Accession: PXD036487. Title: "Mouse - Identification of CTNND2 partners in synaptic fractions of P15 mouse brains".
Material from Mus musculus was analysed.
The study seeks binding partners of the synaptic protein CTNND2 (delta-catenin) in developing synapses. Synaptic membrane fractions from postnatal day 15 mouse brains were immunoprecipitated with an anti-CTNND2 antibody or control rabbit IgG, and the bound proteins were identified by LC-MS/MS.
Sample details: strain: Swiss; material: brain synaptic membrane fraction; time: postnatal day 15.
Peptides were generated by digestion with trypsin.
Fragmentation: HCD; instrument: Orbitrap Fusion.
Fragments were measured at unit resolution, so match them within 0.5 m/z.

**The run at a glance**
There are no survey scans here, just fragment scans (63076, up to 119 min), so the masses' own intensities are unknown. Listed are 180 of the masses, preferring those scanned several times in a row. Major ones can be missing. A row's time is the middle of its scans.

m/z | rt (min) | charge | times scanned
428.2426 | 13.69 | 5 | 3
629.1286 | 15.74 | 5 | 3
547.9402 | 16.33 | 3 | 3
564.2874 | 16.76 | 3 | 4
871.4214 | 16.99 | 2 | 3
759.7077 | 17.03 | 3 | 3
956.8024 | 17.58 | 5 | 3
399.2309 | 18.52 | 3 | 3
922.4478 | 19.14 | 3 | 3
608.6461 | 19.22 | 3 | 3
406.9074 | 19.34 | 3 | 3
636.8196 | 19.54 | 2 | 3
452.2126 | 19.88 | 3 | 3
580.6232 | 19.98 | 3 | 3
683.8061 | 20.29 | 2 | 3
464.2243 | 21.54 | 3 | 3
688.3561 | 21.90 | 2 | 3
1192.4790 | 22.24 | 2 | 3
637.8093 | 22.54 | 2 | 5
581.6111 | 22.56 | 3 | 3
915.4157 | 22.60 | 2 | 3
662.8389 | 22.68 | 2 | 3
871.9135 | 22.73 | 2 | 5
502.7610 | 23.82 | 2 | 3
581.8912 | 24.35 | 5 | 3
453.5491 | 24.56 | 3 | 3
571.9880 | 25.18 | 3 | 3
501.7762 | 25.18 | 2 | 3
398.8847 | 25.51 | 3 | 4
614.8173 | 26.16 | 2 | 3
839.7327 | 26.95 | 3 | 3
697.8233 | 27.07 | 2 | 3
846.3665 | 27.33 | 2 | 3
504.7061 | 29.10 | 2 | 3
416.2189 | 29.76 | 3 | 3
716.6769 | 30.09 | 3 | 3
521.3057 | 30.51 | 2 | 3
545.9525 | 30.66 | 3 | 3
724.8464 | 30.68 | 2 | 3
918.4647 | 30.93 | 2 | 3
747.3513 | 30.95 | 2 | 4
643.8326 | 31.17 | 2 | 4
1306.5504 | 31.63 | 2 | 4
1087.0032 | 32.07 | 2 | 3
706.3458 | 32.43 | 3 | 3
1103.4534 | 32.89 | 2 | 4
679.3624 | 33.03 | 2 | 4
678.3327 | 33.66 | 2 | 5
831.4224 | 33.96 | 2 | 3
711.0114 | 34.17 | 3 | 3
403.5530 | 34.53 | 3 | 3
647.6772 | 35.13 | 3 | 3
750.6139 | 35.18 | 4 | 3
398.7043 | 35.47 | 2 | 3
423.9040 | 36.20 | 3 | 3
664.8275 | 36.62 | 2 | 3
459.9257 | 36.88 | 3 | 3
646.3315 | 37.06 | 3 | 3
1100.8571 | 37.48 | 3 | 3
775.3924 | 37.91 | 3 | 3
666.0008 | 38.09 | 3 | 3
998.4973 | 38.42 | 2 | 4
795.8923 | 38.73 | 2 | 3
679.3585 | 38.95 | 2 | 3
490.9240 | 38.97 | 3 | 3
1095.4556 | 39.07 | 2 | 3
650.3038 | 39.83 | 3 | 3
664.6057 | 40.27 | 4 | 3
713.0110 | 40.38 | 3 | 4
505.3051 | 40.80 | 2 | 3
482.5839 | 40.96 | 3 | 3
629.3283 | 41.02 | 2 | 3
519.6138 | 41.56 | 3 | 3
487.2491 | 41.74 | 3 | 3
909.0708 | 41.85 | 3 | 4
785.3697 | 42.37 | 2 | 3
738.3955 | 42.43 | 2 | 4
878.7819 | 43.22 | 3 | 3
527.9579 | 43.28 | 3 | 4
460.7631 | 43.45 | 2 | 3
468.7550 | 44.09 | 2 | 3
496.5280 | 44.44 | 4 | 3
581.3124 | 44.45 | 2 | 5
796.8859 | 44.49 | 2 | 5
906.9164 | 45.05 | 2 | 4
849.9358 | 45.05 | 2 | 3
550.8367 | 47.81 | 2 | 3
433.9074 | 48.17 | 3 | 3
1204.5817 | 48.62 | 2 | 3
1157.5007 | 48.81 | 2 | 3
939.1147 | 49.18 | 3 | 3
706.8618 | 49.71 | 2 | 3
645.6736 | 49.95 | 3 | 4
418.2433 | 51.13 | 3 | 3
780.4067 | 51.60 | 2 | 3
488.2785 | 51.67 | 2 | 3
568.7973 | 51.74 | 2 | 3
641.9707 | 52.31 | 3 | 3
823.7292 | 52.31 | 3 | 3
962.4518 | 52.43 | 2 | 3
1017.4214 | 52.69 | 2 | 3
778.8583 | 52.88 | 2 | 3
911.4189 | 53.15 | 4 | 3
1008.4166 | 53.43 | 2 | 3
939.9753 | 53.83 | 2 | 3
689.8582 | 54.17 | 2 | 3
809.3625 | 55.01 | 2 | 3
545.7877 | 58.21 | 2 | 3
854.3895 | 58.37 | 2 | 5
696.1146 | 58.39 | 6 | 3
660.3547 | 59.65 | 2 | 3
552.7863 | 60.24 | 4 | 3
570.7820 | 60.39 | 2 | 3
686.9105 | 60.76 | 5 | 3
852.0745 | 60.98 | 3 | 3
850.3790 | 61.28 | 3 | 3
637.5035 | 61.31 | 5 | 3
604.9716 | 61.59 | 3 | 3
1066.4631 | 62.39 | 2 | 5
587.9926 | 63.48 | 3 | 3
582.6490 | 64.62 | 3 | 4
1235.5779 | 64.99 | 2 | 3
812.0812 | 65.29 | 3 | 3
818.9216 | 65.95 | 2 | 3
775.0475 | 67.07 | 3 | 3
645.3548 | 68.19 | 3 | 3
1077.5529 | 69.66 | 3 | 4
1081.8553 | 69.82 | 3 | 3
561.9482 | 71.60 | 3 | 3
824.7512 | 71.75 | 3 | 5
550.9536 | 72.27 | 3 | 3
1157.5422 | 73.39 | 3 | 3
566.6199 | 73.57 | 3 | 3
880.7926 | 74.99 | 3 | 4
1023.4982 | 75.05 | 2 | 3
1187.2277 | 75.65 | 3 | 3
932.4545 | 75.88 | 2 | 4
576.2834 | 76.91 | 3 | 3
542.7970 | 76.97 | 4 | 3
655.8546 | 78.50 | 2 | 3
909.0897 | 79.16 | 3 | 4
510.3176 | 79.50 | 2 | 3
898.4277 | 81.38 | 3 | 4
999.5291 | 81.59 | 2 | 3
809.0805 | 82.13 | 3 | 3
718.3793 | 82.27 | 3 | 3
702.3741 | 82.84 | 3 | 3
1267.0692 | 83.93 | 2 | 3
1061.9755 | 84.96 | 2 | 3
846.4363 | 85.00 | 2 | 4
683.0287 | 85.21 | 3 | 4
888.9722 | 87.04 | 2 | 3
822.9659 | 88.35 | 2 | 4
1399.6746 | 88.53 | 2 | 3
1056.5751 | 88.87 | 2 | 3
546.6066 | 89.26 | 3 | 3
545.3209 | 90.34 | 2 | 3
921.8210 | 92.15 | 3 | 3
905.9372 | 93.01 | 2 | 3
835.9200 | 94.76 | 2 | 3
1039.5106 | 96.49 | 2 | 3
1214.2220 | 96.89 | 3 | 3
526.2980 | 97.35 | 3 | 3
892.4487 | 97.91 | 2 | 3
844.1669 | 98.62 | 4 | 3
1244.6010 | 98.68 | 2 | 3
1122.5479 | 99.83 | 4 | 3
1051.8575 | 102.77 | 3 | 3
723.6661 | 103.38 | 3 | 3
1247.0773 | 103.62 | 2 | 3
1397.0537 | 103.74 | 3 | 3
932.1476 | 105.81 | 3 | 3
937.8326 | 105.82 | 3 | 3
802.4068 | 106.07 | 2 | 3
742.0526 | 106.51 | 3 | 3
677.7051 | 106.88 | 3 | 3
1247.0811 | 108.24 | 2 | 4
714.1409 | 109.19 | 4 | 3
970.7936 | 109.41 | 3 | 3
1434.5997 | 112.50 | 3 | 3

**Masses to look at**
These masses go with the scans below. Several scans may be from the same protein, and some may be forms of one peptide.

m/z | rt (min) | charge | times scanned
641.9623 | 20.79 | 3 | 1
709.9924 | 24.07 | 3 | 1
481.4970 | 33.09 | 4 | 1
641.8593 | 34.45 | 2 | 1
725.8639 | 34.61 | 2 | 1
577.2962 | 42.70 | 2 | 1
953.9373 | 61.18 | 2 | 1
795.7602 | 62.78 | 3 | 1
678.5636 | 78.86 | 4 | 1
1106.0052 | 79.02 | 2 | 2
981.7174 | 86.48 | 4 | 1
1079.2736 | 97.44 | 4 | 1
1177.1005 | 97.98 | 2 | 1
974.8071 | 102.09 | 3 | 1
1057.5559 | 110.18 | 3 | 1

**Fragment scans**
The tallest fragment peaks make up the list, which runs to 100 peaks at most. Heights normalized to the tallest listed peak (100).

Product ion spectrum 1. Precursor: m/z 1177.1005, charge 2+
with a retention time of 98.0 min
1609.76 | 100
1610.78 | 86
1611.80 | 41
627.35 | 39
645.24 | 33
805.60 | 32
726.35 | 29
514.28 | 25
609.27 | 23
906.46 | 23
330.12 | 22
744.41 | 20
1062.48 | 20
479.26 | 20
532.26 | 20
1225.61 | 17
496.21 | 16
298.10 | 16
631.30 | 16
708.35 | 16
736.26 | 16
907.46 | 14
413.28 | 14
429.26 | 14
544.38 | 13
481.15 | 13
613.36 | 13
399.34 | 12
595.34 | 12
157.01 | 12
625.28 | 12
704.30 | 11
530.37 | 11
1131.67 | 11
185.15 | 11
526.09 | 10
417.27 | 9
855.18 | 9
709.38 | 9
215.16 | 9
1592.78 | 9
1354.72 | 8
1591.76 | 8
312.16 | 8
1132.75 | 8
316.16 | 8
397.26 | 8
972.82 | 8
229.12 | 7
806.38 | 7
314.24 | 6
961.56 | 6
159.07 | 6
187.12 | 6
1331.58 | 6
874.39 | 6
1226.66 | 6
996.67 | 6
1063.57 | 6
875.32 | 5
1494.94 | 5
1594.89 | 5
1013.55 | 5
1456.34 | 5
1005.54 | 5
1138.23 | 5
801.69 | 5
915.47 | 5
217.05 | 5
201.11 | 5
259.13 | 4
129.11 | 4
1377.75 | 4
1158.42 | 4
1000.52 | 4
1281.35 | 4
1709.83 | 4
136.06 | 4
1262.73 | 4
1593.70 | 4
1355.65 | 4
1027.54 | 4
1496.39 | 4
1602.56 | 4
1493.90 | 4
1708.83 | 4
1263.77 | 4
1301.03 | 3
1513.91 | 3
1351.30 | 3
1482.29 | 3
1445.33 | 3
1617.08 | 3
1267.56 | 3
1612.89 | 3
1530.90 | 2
Annotated peaks:
129.11  y1-H2O
136.06  imm. Y
185.15  b2-H2O
217.05  y2-NH3
298.10  b3-H2O
316.16  b3
330.12  y3-H2O
399.34  b4-H2O
417.27  b4
479.26  y4
514.28  b5-H2O
532.26  b5
613.36  y12^2
627.35  b6-H2O
631.30  y6-H2O
645.24  b6
726.35  b7-H2O
736.26  y7
744.41  b7
805.60  y16^2
855.18  y17^2
906.46  y9
907.46  y9+i
1005.54  y10
1062.48  y11
1063.57  y11+i
1225.61  y12
1226.66  y12+i
1331.58  b13-NH3
1354.72  y13
1355.65  y13+i
1591.76  y16-H2O
1592.78  y16-NH3
1593.70  y16-NH3+i
1609.76  y16
1610.78  y16+i
1708.83  y17
1709.83  y17+i
Candidate peptides: {"TTLTDLVPGTEYGVGISAVMNSK": "99%"}

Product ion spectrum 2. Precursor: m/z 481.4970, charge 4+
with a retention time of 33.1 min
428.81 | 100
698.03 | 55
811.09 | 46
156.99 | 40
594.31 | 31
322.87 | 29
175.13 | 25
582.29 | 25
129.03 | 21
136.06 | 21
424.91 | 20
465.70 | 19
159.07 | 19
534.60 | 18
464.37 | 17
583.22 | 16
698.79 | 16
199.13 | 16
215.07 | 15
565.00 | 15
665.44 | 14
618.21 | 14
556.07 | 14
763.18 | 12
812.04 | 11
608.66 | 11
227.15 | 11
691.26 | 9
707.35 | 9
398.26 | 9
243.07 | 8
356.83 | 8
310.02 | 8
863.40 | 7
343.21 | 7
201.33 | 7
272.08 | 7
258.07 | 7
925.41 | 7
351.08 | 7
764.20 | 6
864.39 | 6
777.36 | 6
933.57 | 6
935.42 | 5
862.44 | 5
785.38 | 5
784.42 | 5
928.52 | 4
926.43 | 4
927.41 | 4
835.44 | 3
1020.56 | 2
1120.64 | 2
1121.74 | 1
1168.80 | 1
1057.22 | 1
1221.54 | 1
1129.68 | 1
Annotated peaks:
156.99  y1-H2O
175.13  y1
258.07  b3
272.08  b5^2
322.87  y5^2
534.60  b11^2 or y9^2
556.07  y15^3
582.29  b6-H2O
594.31  y16^3
618.21  y17^3
691.26  y13^2
784.42  b8
935.42  b10-NH3
Candidate peptides: {"AADERGLAAPDPDLERAR": "99%"}

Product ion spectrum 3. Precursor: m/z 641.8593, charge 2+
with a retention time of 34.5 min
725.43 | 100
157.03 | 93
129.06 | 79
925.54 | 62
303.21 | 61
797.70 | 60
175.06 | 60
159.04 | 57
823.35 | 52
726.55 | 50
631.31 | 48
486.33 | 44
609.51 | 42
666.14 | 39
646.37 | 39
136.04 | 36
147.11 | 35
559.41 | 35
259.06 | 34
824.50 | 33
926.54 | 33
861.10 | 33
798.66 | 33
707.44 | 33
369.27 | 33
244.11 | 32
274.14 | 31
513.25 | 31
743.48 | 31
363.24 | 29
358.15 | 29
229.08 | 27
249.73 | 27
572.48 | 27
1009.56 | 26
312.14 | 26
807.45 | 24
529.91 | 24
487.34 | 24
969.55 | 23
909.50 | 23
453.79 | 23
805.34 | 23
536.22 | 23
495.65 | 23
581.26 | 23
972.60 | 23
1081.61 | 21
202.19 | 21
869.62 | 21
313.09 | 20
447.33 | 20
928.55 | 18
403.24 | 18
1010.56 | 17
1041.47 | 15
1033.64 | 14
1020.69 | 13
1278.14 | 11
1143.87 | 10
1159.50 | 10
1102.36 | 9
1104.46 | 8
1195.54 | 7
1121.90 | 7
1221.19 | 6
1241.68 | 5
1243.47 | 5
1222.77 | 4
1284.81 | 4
Annotated peaks:
157.03  y1-H2O
175.06  y1
202.19  b2
259.06  b3
303.21  y2
358.15  b4
363.24  y6^2
725.43  y6
726.55  y6+i
925.54  y8
926.54  y8+i
1081.61  y10
1195.54  y11
Candidate peptides: {"SNGVSLPPLDKR": "99%"}

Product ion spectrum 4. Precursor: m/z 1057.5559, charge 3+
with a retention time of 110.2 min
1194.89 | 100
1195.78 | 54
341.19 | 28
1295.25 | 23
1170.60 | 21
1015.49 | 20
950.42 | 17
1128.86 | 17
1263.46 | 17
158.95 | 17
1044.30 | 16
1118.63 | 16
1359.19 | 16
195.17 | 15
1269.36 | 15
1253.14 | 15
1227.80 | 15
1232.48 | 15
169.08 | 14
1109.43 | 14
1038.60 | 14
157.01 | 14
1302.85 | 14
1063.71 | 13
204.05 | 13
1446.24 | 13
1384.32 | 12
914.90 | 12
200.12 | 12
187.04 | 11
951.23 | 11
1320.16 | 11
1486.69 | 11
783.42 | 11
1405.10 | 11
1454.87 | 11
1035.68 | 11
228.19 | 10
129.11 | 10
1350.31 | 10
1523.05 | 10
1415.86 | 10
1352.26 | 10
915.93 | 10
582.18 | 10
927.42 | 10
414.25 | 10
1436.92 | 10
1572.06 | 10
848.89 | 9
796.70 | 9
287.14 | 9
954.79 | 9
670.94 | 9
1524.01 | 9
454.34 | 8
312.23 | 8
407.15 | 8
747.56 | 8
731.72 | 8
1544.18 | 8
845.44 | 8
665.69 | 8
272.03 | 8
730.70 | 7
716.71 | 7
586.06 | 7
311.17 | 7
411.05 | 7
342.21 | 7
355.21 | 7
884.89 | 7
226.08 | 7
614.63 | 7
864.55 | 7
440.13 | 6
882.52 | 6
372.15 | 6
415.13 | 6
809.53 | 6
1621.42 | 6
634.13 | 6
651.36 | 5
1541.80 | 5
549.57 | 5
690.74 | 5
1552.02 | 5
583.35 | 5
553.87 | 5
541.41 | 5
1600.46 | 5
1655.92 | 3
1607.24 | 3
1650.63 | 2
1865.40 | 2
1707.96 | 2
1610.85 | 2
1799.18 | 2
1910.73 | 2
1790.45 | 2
Annotated peaks:
129.11  y1-H2O
158.95  imm. W
200.12  a2
228.19  b2
341.19  b3
454.34  b4
549.57  y14^3
582.18  b5
583.35  b5+i
651.36  b6-H2O
1035.68  y18-H2O^2
1118.63  y10
1194.89  y21^2
1295.25  y23^2
1350.31  y24-H2O^2
1359.19  y24^2
1405.10  b25^2
1415.86  y25^2
1454.87  b13
1655.92  b15-NH3
Candidate peptides: {"NLLIQSIPGFWGQAFQN[Deamidated]HPQLSAFLNTK": "20%", "NLLIQSIPGFWGQAFQ[Deamidated]NHPQLSAFLNTK": "15%", "something unlisted": "65%"}

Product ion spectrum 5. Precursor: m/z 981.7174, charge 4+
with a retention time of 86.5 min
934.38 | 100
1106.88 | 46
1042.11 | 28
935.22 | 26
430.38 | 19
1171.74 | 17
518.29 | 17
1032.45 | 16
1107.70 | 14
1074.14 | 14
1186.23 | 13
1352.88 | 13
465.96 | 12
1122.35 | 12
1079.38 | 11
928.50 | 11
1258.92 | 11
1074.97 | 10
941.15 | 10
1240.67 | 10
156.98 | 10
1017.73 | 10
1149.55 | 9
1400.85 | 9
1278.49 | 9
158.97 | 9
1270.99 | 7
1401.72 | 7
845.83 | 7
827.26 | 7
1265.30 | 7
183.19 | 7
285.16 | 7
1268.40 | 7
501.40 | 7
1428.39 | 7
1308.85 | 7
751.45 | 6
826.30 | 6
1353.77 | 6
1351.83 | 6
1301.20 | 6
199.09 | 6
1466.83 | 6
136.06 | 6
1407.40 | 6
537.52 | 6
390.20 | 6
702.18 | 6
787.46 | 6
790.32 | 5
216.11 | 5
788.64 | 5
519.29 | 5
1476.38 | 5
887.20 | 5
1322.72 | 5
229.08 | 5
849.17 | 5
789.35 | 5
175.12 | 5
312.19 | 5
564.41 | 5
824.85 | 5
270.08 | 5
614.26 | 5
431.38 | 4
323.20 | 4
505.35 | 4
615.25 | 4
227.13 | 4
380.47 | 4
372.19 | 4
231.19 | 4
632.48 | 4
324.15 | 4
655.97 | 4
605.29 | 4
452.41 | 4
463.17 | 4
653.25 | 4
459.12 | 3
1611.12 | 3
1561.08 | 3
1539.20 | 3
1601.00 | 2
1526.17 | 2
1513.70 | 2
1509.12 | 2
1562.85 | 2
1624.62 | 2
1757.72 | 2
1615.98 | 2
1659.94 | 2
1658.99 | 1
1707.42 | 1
Annotated peaks:
156.98  y1-H2O
175.12  y1
199.09  b2-NH3
216.11  b2
459.12  b4-NH3
605.29  b5
702.18  b6
928.50  y25-H2O^3 or y25-NH3^3
934.38  y25^3
1042.11  y28^3
1074.14  y18-H2O^2 or y29^3
1106.88  y30^3
1122.35  b10
1149.55  y31^3
1268.40  y22^2
1400.85  y25^2
1466.83  y12
1757.72  b17
Candidate peptides: {"SQMEEPPPPEPPAGPSEAEEQLQGEVEQLHKELER picked at isotope +2": "95%"}

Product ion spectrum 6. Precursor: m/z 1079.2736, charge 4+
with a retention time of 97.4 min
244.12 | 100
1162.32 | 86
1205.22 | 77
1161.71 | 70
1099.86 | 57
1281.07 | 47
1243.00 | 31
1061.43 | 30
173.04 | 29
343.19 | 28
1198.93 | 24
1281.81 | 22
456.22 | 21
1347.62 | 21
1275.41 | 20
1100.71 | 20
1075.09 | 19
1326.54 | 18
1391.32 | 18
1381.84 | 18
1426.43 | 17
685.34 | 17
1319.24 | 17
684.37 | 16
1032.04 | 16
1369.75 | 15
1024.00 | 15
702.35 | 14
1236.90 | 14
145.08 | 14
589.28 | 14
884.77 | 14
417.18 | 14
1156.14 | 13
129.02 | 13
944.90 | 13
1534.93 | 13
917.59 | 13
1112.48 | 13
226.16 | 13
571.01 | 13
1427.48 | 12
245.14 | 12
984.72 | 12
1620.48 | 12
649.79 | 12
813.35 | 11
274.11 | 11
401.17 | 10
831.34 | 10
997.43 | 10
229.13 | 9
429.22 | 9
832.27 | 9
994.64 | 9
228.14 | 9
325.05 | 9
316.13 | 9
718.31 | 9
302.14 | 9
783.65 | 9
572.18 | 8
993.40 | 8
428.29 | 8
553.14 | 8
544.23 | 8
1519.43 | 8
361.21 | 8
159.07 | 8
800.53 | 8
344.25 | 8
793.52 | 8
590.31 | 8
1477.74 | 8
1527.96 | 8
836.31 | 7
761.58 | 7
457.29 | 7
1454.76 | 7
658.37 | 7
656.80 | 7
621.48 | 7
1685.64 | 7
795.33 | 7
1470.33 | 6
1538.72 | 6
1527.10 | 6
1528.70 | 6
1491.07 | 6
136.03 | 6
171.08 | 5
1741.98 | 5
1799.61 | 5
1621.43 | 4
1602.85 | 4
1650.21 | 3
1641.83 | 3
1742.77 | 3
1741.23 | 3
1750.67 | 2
Annotated peaks:
129.02  y1-H2O
136.03  imm. Y
145.08  a2
159.07  imm. W
173.04  b2
226.16  y2-H2O
244.12  y2
274.11  b3
343.19  y3
361.21  b4
456.22  y4 or b5-H2O
589.28  b6
621.48  y10^2
649.79  y11^2
684.37  y6
685.34  y12^2 or b7-NH3
702.35  b7
813.35  b8-H2O
831.34  b8
884.77  y23^3
917.59  y16^2
1061.43  y28^3
1099.86  y29^3
1112.48  y9
1161.71  y30^3
1162.32  y20^2
1281.81  y22-H2O^2
1326.54  y23^2
1347.62  y35^3
1369.75  y12
1381.84  y24-H2O^2
1426.43  y25^2
1741.98  y30^2
Candidate peptides: {"TATSLDLEWDNSEAEAQEYKVVYSTLAGEQYHEVLVPK picked at isotope +1": "75%", "TATSLDLEWDNSEAEAQ[Deamidated]EYKVVYSTLAGEQYHEVLVPK": "10%", "something unlisted": "15%"}

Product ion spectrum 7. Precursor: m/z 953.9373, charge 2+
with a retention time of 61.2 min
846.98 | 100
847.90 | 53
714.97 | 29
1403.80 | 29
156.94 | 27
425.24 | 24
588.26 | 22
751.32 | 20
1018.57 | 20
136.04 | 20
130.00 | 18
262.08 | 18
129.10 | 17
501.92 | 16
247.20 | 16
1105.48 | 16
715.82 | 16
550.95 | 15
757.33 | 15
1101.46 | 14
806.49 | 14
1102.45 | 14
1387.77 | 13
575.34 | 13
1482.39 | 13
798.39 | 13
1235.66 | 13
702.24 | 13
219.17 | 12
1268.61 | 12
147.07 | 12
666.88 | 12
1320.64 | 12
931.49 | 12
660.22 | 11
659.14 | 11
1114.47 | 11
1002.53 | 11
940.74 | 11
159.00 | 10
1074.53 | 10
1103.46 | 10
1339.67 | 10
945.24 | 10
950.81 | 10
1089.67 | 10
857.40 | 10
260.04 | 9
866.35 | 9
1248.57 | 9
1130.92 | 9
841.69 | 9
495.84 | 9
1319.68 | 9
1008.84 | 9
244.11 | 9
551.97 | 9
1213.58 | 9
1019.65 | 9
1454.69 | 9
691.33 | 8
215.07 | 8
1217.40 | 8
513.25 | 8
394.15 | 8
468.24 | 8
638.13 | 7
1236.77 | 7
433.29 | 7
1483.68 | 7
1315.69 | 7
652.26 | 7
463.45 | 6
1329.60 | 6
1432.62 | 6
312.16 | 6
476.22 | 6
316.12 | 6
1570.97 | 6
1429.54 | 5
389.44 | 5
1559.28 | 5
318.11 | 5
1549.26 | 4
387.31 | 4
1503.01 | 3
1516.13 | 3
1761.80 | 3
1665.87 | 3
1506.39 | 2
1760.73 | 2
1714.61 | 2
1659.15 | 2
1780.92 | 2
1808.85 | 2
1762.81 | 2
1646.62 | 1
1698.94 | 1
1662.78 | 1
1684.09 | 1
Annotated peaks:
129.10  y1-H2O
130.00  y1-NH3
136.04  imm. Y
147.07  y1
215.07  b2
244.11  y2-H2O
262.08  y2
318.11  a3
425.24  y3
501.92  b9^2 or b4
588.26  y4
659.14  y5
806.49  y6
846.98  y14^2
931.49  b8
1002.53  b9
1101.46  b10
1105.48  y9
1248.57  b11
1319.68  b12
1454.69  a13
1760.73  b15
1761.80  b15+i
Candidate peptides: {"VDMRDGQEAVFAYYDK": "99%"}

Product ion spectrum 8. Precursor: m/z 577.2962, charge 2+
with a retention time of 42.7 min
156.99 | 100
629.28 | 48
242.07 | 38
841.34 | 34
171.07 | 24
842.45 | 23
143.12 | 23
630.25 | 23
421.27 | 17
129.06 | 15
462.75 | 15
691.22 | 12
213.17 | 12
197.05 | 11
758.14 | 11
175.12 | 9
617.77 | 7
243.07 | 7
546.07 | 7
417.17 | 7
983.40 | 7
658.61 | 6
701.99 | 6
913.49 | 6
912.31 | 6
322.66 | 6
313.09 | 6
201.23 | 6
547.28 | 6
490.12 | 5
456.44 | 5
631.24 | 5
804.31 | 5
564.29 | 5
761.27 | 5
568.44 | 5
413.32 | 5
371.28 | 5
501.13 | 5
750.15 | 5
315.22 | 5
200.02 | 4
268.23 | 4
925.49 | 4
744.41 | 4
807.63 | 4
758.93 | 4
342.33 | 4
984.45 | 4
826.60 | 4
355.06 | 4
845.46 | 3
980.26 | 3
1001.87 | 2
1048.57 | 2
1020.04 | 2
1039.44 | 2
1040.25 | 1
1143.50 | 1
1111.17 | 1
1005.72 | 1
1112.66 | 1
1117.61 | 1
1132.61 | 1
Annotated peaks:
143.12  a2
156.99  y1-H2O
171.07  b2
175.12  y1
242.07  b3
313.09  b4
315.22  y5^2
417.17  y3
421.27  y7^2
629.28  y5
630.25  y5+i
744.41  y6
841.34  y7
842.45  y7+i
912.31  y8
983.40  y9
984.45  y9+i
Candidate peptides: {"GLAAPDPDLER": "99%"}

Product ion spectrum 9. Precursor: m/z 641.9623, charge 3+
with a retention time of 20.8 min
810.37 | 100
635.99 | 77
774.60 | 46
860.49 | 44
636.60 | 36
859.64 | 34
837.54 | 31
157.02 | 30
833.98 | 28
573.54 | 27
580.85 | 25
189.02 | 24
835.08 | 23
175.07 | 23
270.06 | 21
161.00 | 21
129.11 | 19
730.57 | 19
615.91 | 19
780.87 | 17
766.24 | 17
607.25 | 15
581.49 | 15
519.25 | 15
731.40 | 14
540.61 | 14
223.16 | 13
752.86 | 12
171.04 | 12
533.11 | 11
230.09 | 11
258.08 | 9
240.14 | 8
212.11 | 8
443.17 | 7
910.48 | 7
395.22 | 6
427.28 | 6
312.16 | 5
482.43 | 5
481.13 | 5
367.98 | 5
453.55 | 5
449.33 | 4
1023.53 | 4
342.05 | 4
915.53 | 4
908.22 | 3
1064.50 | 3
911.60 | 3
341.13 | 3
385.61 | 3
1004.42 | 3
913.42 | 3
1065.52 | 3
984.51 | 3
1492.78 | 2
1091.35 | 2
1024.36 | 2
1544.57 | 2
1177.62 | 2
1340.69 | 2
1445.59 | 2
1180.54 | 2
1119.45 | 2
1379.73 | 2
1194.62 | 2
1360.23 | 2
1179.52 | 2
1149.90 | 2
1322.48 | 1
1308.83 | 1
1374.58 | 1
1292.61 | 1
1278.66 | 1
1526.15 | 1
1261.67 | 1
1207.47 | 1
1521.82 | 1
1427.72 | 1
Annotated peaks:
129.11  b2^2
175.07  y1
240.14  b2-NH3
342.05  b3-H2O
427.28  b7^2
453.55  y3
533.11  b9^2
635.99  precursor-H2O^3
730.57  y5
859.64  y6
1177.62  b10-NH3
1194.62  b10
Candidate peptides: {"QQCYSKDIVENYFMR": "98%"}

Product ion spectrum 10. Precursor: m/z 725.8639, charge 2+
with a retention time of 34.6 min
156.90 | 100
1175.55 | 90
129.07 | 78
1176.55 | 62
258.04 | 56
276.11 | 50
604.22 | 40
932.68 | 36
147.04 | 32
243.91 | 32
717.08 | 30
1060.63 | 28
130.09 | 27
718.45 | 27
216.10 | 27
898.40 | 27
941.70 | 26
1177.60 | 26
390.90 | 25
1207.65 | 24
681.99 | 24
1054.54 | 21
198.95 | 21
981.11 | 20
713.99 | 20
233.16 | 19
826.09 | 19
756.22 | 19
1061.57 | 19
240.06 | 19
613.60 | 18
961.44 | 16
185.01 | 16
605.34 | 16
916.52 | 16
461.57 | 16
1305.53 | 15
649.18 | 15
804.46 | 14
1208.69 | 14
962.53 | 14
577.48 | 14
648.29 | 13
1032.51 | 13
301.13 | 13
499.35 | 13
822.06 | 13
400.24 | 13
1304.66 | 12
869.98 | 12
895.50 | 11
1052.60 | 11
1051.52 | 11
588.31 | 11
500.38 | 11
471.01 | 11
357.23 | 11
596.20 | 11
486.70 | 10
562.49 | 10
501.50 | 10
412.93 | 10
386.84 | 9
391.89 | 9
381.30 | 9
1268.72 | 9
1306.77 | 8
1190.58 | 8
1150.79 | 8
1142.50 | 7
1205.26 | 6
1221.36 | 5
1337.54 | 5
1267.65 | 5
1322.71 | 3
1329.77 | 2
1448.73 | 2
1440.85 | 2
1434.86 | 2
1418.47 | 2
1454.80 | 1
Annotated peaks:
129.07  y1-H2O
147.04  y1
216.10  a2
243.91  b2
258.04  y2-H2O
276.11  y2
301.13  b3
390.90  y3
391.89  y3+i
400.24  b4
604.22  y10^2
717.08  precursor-H2O^2
961.44  b8
1051.52  y8
1060.63  b9
1061.57  b9+i
1150.79  y9
1175.55  b10
1176.55  b10+i
1190.58  y10-NH3
1207.65  y10
1208.69  y10+i
1304.66  b11
Candidate peptides: {"NEGVYRELVDEK": "99%"}

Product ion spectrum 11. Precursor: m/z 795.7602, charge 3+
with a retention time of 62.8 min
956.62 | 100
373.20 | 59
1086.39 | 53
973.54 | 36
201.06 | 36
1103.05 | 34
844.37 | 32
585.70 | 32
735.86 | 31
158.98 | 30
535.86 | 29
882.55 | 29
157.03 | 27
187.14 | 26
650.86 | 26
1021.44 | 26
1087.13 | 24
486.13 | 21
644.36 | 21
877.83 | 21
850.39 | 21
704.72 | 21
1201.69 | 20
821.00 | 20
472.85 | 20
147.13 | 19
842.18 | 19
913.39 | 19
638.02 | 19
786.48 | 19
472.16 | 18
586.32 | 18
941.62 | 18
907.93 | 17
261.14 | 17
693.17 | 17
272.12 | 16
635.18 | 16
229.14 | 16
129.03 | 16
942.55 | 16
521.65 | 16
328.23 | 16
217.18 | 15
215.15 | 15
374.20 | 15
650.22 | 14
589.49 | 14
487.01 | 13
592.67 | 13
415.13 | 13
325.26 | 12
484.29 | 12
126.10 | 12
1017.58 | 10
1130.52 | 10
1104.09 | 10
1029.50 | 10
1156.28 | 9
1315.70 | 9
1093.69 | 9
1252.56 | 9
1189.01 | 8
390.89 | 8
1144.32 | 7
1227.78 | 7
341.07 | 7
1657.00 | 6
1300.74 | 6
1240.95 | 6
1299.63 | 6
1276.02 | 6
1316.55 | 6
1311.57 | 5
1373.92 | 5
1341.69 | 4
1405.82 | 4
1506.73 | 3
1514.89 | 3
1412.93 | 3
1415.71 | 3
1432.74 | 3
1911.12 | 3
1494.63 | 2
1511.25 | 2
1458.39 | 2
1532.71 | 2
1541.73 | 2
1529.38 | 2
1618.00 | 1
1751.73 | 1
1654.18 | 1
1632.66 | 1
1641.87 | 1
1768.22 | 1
Annotated peaks:
129.03  y1-H2O
147.13  y1
187.14  y3^2
201.06  a2
229.14  b2
328.23  b3
373.20  y3
374.20  y3+i
484.29  b4
486.13  y4 or b8^2
535.86  b9^2
644.36  y6
650.22  b11^2
844.37  y8
941.62  b17-H2O^2
973.54  y9
1029.50  y18^2
1086.39  y10
1201.69  y11
1299.63  b11
1300.74  b11+i
1315.70  y12
1316.55  y12+i
1412.93  b12
1541.73  b13
Candidate peptides: {"DLVRKPYVVNDLEAEASLPEK": "99%"}

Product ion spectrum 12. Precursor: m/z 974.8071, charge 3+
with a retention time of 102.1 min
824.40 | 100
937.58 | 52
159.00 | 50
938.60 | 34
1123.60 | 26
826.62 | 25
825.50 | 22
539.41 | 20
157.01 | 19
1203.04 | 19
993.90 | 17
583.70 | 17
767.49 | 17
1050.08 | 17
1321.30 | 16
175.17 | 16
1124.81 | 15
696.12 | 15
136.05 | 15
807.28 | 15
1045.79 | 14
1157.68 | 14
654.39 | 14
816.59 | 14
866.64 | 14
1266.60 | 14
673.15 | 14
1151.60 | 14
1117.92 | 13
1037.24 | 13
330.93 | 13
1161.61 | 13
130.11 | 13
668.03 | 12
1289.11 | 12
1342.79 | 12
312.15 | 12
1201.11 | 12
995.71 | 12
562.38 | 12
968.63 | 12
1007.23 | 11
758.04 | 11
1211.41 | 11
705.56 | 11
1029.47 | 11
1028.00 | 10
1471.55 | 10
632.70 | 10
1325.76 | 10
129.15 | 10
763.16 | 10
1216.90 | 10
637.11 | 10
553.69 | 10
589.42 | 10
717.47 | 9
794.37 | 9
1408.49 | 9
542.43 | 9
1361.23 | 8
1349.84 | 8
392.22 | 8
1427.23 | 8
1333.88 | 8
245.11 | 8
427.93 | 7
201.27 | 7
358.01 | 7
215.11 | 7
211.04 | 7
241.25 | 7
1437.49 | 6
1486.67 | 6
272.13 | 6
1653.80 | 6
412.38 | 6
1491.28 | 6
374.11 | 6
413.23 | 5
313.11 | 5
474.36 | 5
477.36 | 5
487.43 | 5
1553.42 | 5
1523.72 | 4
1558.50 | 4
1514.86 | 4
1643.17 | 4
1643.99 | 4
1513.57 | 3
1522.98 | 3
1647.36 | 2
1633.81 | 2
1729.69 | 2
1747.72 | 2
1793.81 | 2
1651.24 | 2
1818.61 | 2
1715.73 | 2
Annotated peaks:
136.05  imm. Y
159.00  imm. W
175.17  y1
312.15  y2
539.41  y4
562.38  y9^2
654.39  y5
696.12  b12-H2O^2
758.04  y12^2
767.49  y6
824.40  y7
825.50  y7+i
937.58  y8
938.60  y8+i
993.90  b16^2
1050.08  b17^2
1123.60  y9
1514.86  y12
1523.72  b13
Candidate peptides: {"WADYRVGFGNLEDEFWLGLDNIHR": "99%"}

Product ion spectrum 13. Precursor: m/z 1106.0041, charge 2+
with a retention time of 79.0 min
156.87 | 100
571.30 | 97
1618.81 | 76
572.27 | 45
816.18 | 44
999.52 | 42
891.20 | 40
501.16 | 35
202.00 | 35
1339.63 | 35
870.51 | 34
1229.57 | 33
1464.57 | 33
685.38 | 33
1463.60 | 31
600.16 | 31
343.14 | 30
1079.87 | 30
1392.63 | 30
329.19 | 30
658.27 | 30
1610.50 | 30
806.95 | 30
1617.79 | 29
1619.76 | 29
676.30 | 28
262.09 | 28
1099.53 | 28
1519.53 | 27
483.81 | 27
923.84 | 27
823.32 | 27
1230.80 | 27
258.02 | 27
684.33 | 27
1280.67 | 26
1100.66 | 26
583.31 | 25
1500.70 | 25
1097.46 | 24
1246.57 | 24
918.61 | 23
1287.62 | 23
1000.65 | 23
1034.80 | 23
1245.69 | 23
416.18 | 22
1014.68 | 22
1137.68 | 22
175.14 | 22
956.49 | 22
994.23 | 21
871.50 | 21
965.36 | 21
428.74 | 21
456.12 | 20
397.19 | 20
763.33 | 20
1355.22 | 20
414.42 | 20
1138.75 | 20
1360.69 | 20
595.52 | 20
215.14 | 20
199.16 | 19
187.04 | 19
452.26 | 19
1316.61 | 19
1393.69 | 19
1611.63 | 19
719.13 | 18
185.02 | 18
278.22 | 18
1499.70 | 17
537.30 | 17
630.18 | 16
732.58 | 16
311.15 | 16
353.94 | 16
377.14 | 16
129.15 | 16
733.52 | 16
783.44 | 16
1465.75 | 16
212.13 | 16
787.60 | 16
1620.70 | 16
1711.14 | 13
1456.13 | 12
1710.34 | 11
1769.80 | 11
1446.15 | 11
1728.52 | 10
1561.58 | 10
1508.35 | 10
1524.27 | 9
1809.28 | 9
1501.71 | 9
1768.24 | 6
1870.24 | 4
Annotated peaks:
175.14  y1
262.09  y2
377.14  y3
501.16  b5
600.16  b6
658.27  y6-H2O
676.30  y6
732.58  y12^2
823.32  y7
891.20  y15^2
1229.57  y10
1392.63  y11
1393.69  y11+i
1463.60  y12
1464.57  y12+i
Candidate peptides: {"DGQEAVFAYYDKFAVEDSR picked at isotope +1": "99%"}

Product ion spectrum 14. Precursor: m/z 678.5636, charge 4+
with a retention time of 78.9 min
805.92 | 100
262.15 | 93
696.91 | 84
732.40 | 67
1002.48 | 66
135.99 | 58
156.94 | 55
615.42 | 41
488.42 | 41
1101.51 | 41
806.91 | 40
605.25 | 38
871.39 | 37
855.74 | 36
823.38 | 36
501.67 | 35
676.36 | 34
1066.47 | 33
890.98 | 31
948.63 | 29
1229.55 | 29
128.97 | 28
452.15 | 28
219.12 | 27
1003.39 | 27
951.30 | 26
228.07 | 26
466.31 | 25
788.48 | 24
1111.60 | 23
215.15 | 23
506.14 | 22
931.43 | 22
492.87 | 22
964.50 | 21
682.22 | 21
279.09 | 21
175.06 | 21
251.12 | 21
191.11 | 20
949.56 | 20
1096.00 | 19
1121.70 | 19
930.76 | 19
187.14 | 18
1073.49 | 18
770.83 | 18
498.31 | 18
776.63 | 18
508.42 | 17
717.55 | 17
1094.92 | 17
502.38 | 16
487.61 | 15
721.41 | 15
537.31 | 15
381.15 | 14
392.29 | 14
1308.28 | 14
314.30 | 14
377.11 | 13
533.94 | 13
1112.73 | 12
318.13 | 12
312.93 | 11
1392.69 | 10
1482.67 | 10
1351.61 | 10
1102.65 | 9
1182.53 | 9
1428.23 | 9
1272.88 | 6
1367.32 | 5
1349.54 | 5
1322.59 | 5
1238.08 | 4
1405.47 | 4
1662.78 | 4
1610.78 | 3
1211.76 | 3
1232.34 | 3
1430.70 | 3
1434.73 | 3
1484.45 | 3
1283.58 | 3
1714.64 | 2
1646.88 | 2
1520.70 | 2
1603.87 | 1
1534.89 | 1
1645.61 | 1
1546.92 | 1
Relative to scan 7, this peptide measures about 804.37 Da heavier. The peaks in common include that scan's b2, b8, b9 and b10. Moved by the same mass: scan 7's y2 to 1066.47 (y9 here), y3 to 1229.55 (y10 here), y4 to 1392.69 (y11 here), y6 to 1610.78 (y13 here).
Annotated peaks:
135.99  imm. Y
175.06  y1
187.14  a2
215.15  b2
262.15  y2
318.13  a3
377.11  y3
466.31  b8^2
501.67  b9^2
506.14  y4
533.94  y9^2
605.25  y5
615.42  y10^2
676.36  y6
696.91  y11^2
732.40  y12^2
805.92  y13^2
823.38  y7
855.74  y14^2
871.39  y22^3
890.98  y15^2
931.43  b8
1002.48  b9
1003.39  b9+i
1066.47  y9
1073.49  a10
1101.51  b10
1102.65  b10+i
1229.55  y10
1392.69  y11
1482.67  b13
1610.78  y13
1645.61  b14
Candidate peptides: {"VDMRDGQEAVFAYYDKFAVEDSR": "99%"}

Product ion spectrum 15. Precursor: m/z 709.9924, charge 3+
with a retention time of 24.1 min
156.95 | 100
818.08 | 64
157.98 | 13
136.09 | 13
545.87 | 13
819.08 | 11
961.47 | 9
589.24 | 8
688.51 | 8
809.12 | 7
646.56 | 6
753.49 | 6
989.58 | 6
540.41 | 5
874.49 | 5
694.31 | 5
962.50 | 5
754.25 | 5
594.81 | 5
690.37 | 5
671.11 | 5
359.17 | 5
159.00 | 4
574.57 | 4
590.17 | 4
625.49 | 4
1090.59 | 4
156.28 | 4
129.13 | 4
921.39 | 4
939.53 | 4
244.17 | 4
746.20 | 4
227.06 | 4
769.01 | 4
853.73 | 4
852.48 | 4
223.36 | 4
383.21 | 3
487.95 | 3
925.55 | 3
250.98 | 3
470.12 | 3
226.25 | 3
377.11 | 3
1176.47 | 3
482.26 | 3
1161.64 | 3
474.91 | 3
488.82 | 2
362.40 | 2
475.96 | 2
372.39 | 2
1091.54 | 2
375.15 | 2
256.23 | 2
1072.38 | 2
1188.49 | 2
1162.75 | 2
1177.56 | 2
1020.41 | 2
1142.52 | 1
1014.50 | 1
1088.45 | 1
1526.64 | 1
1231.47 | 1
Annotated peaks: nothing assigned
Candidate peptides: no peptide assigned

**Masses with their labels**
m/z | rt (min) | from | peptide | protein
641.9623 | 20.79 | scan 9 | QQCYSKDIVENYFMR | Trim28
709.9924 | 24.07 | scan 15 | unlabelled | -
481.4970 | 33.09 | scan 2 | AADERGLAAPDPDLERAR | Tspyl5
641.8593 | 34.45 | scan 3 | SNGVSLPPLDKR | Golga2
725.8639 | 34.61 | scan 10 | NEGVYRELVDEK | Tdrd3
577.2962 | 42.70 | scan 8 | GLAAPDPDLER | Tspyl5
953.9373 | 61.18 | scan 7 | VDMRDGQEAVFAYYDK | Tnr
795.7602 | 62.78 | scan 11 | DLVRKPYVVNDLEAEASLPEK | Nop16
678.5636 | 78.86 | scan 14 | VDMRDGQEAVFAYYDKFAVEDSR | Tnr
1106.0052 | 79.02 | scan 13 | DGQEAVFAYYDKFAVEDSR picked at isotope +1 | Tnr
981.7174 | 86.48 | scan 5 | SQMEEPPPPEPPAGPSEAEEQLQGEVEQLHKELER picked at isotope +2 | Golga2
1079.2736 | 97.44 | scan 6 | TATSLDLEWDNSEAEAQEYKVVYSTLAGEQYHEVLVPK picked at isotope +1 (uncertain) | Tnr
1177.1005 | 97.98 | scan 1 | TTLTDLVPGTEYGVGISAVMNSK | Tnr
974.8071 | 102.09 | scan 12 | WADYRVGFGNLEDEFWLGLDNIHR | Tnr
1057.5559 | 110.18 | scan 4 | NLLIQSIPGFWGQAFQN[Deamidated]HPQLSAFLNTK (only a guess) | Tspyl5, if the peptide is right

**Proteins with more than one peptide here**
- Scans 1, 6, 7, 12, 13 and 14: 6 peptides of Tenascin-R (Tnr, Q8BYI9). These scans cover residues 606-643, 651-673, 1194-1217 and 1228-1250 of its 1358 residues.
- Scans 2 and 8: 2 peptides of Testis-specific Y-encoded-like protein 5 (Tspyl5, Q69ZB3). These scans cover residues 87-104 of its 406 residues. Scan 4 may belong here too.
- Scans 3 and 5: 2 peptides of Golgin A2 (Golga2, A0A6I8MX07). These scans cover residues 84-95 and 471-505 of its 1026 residues.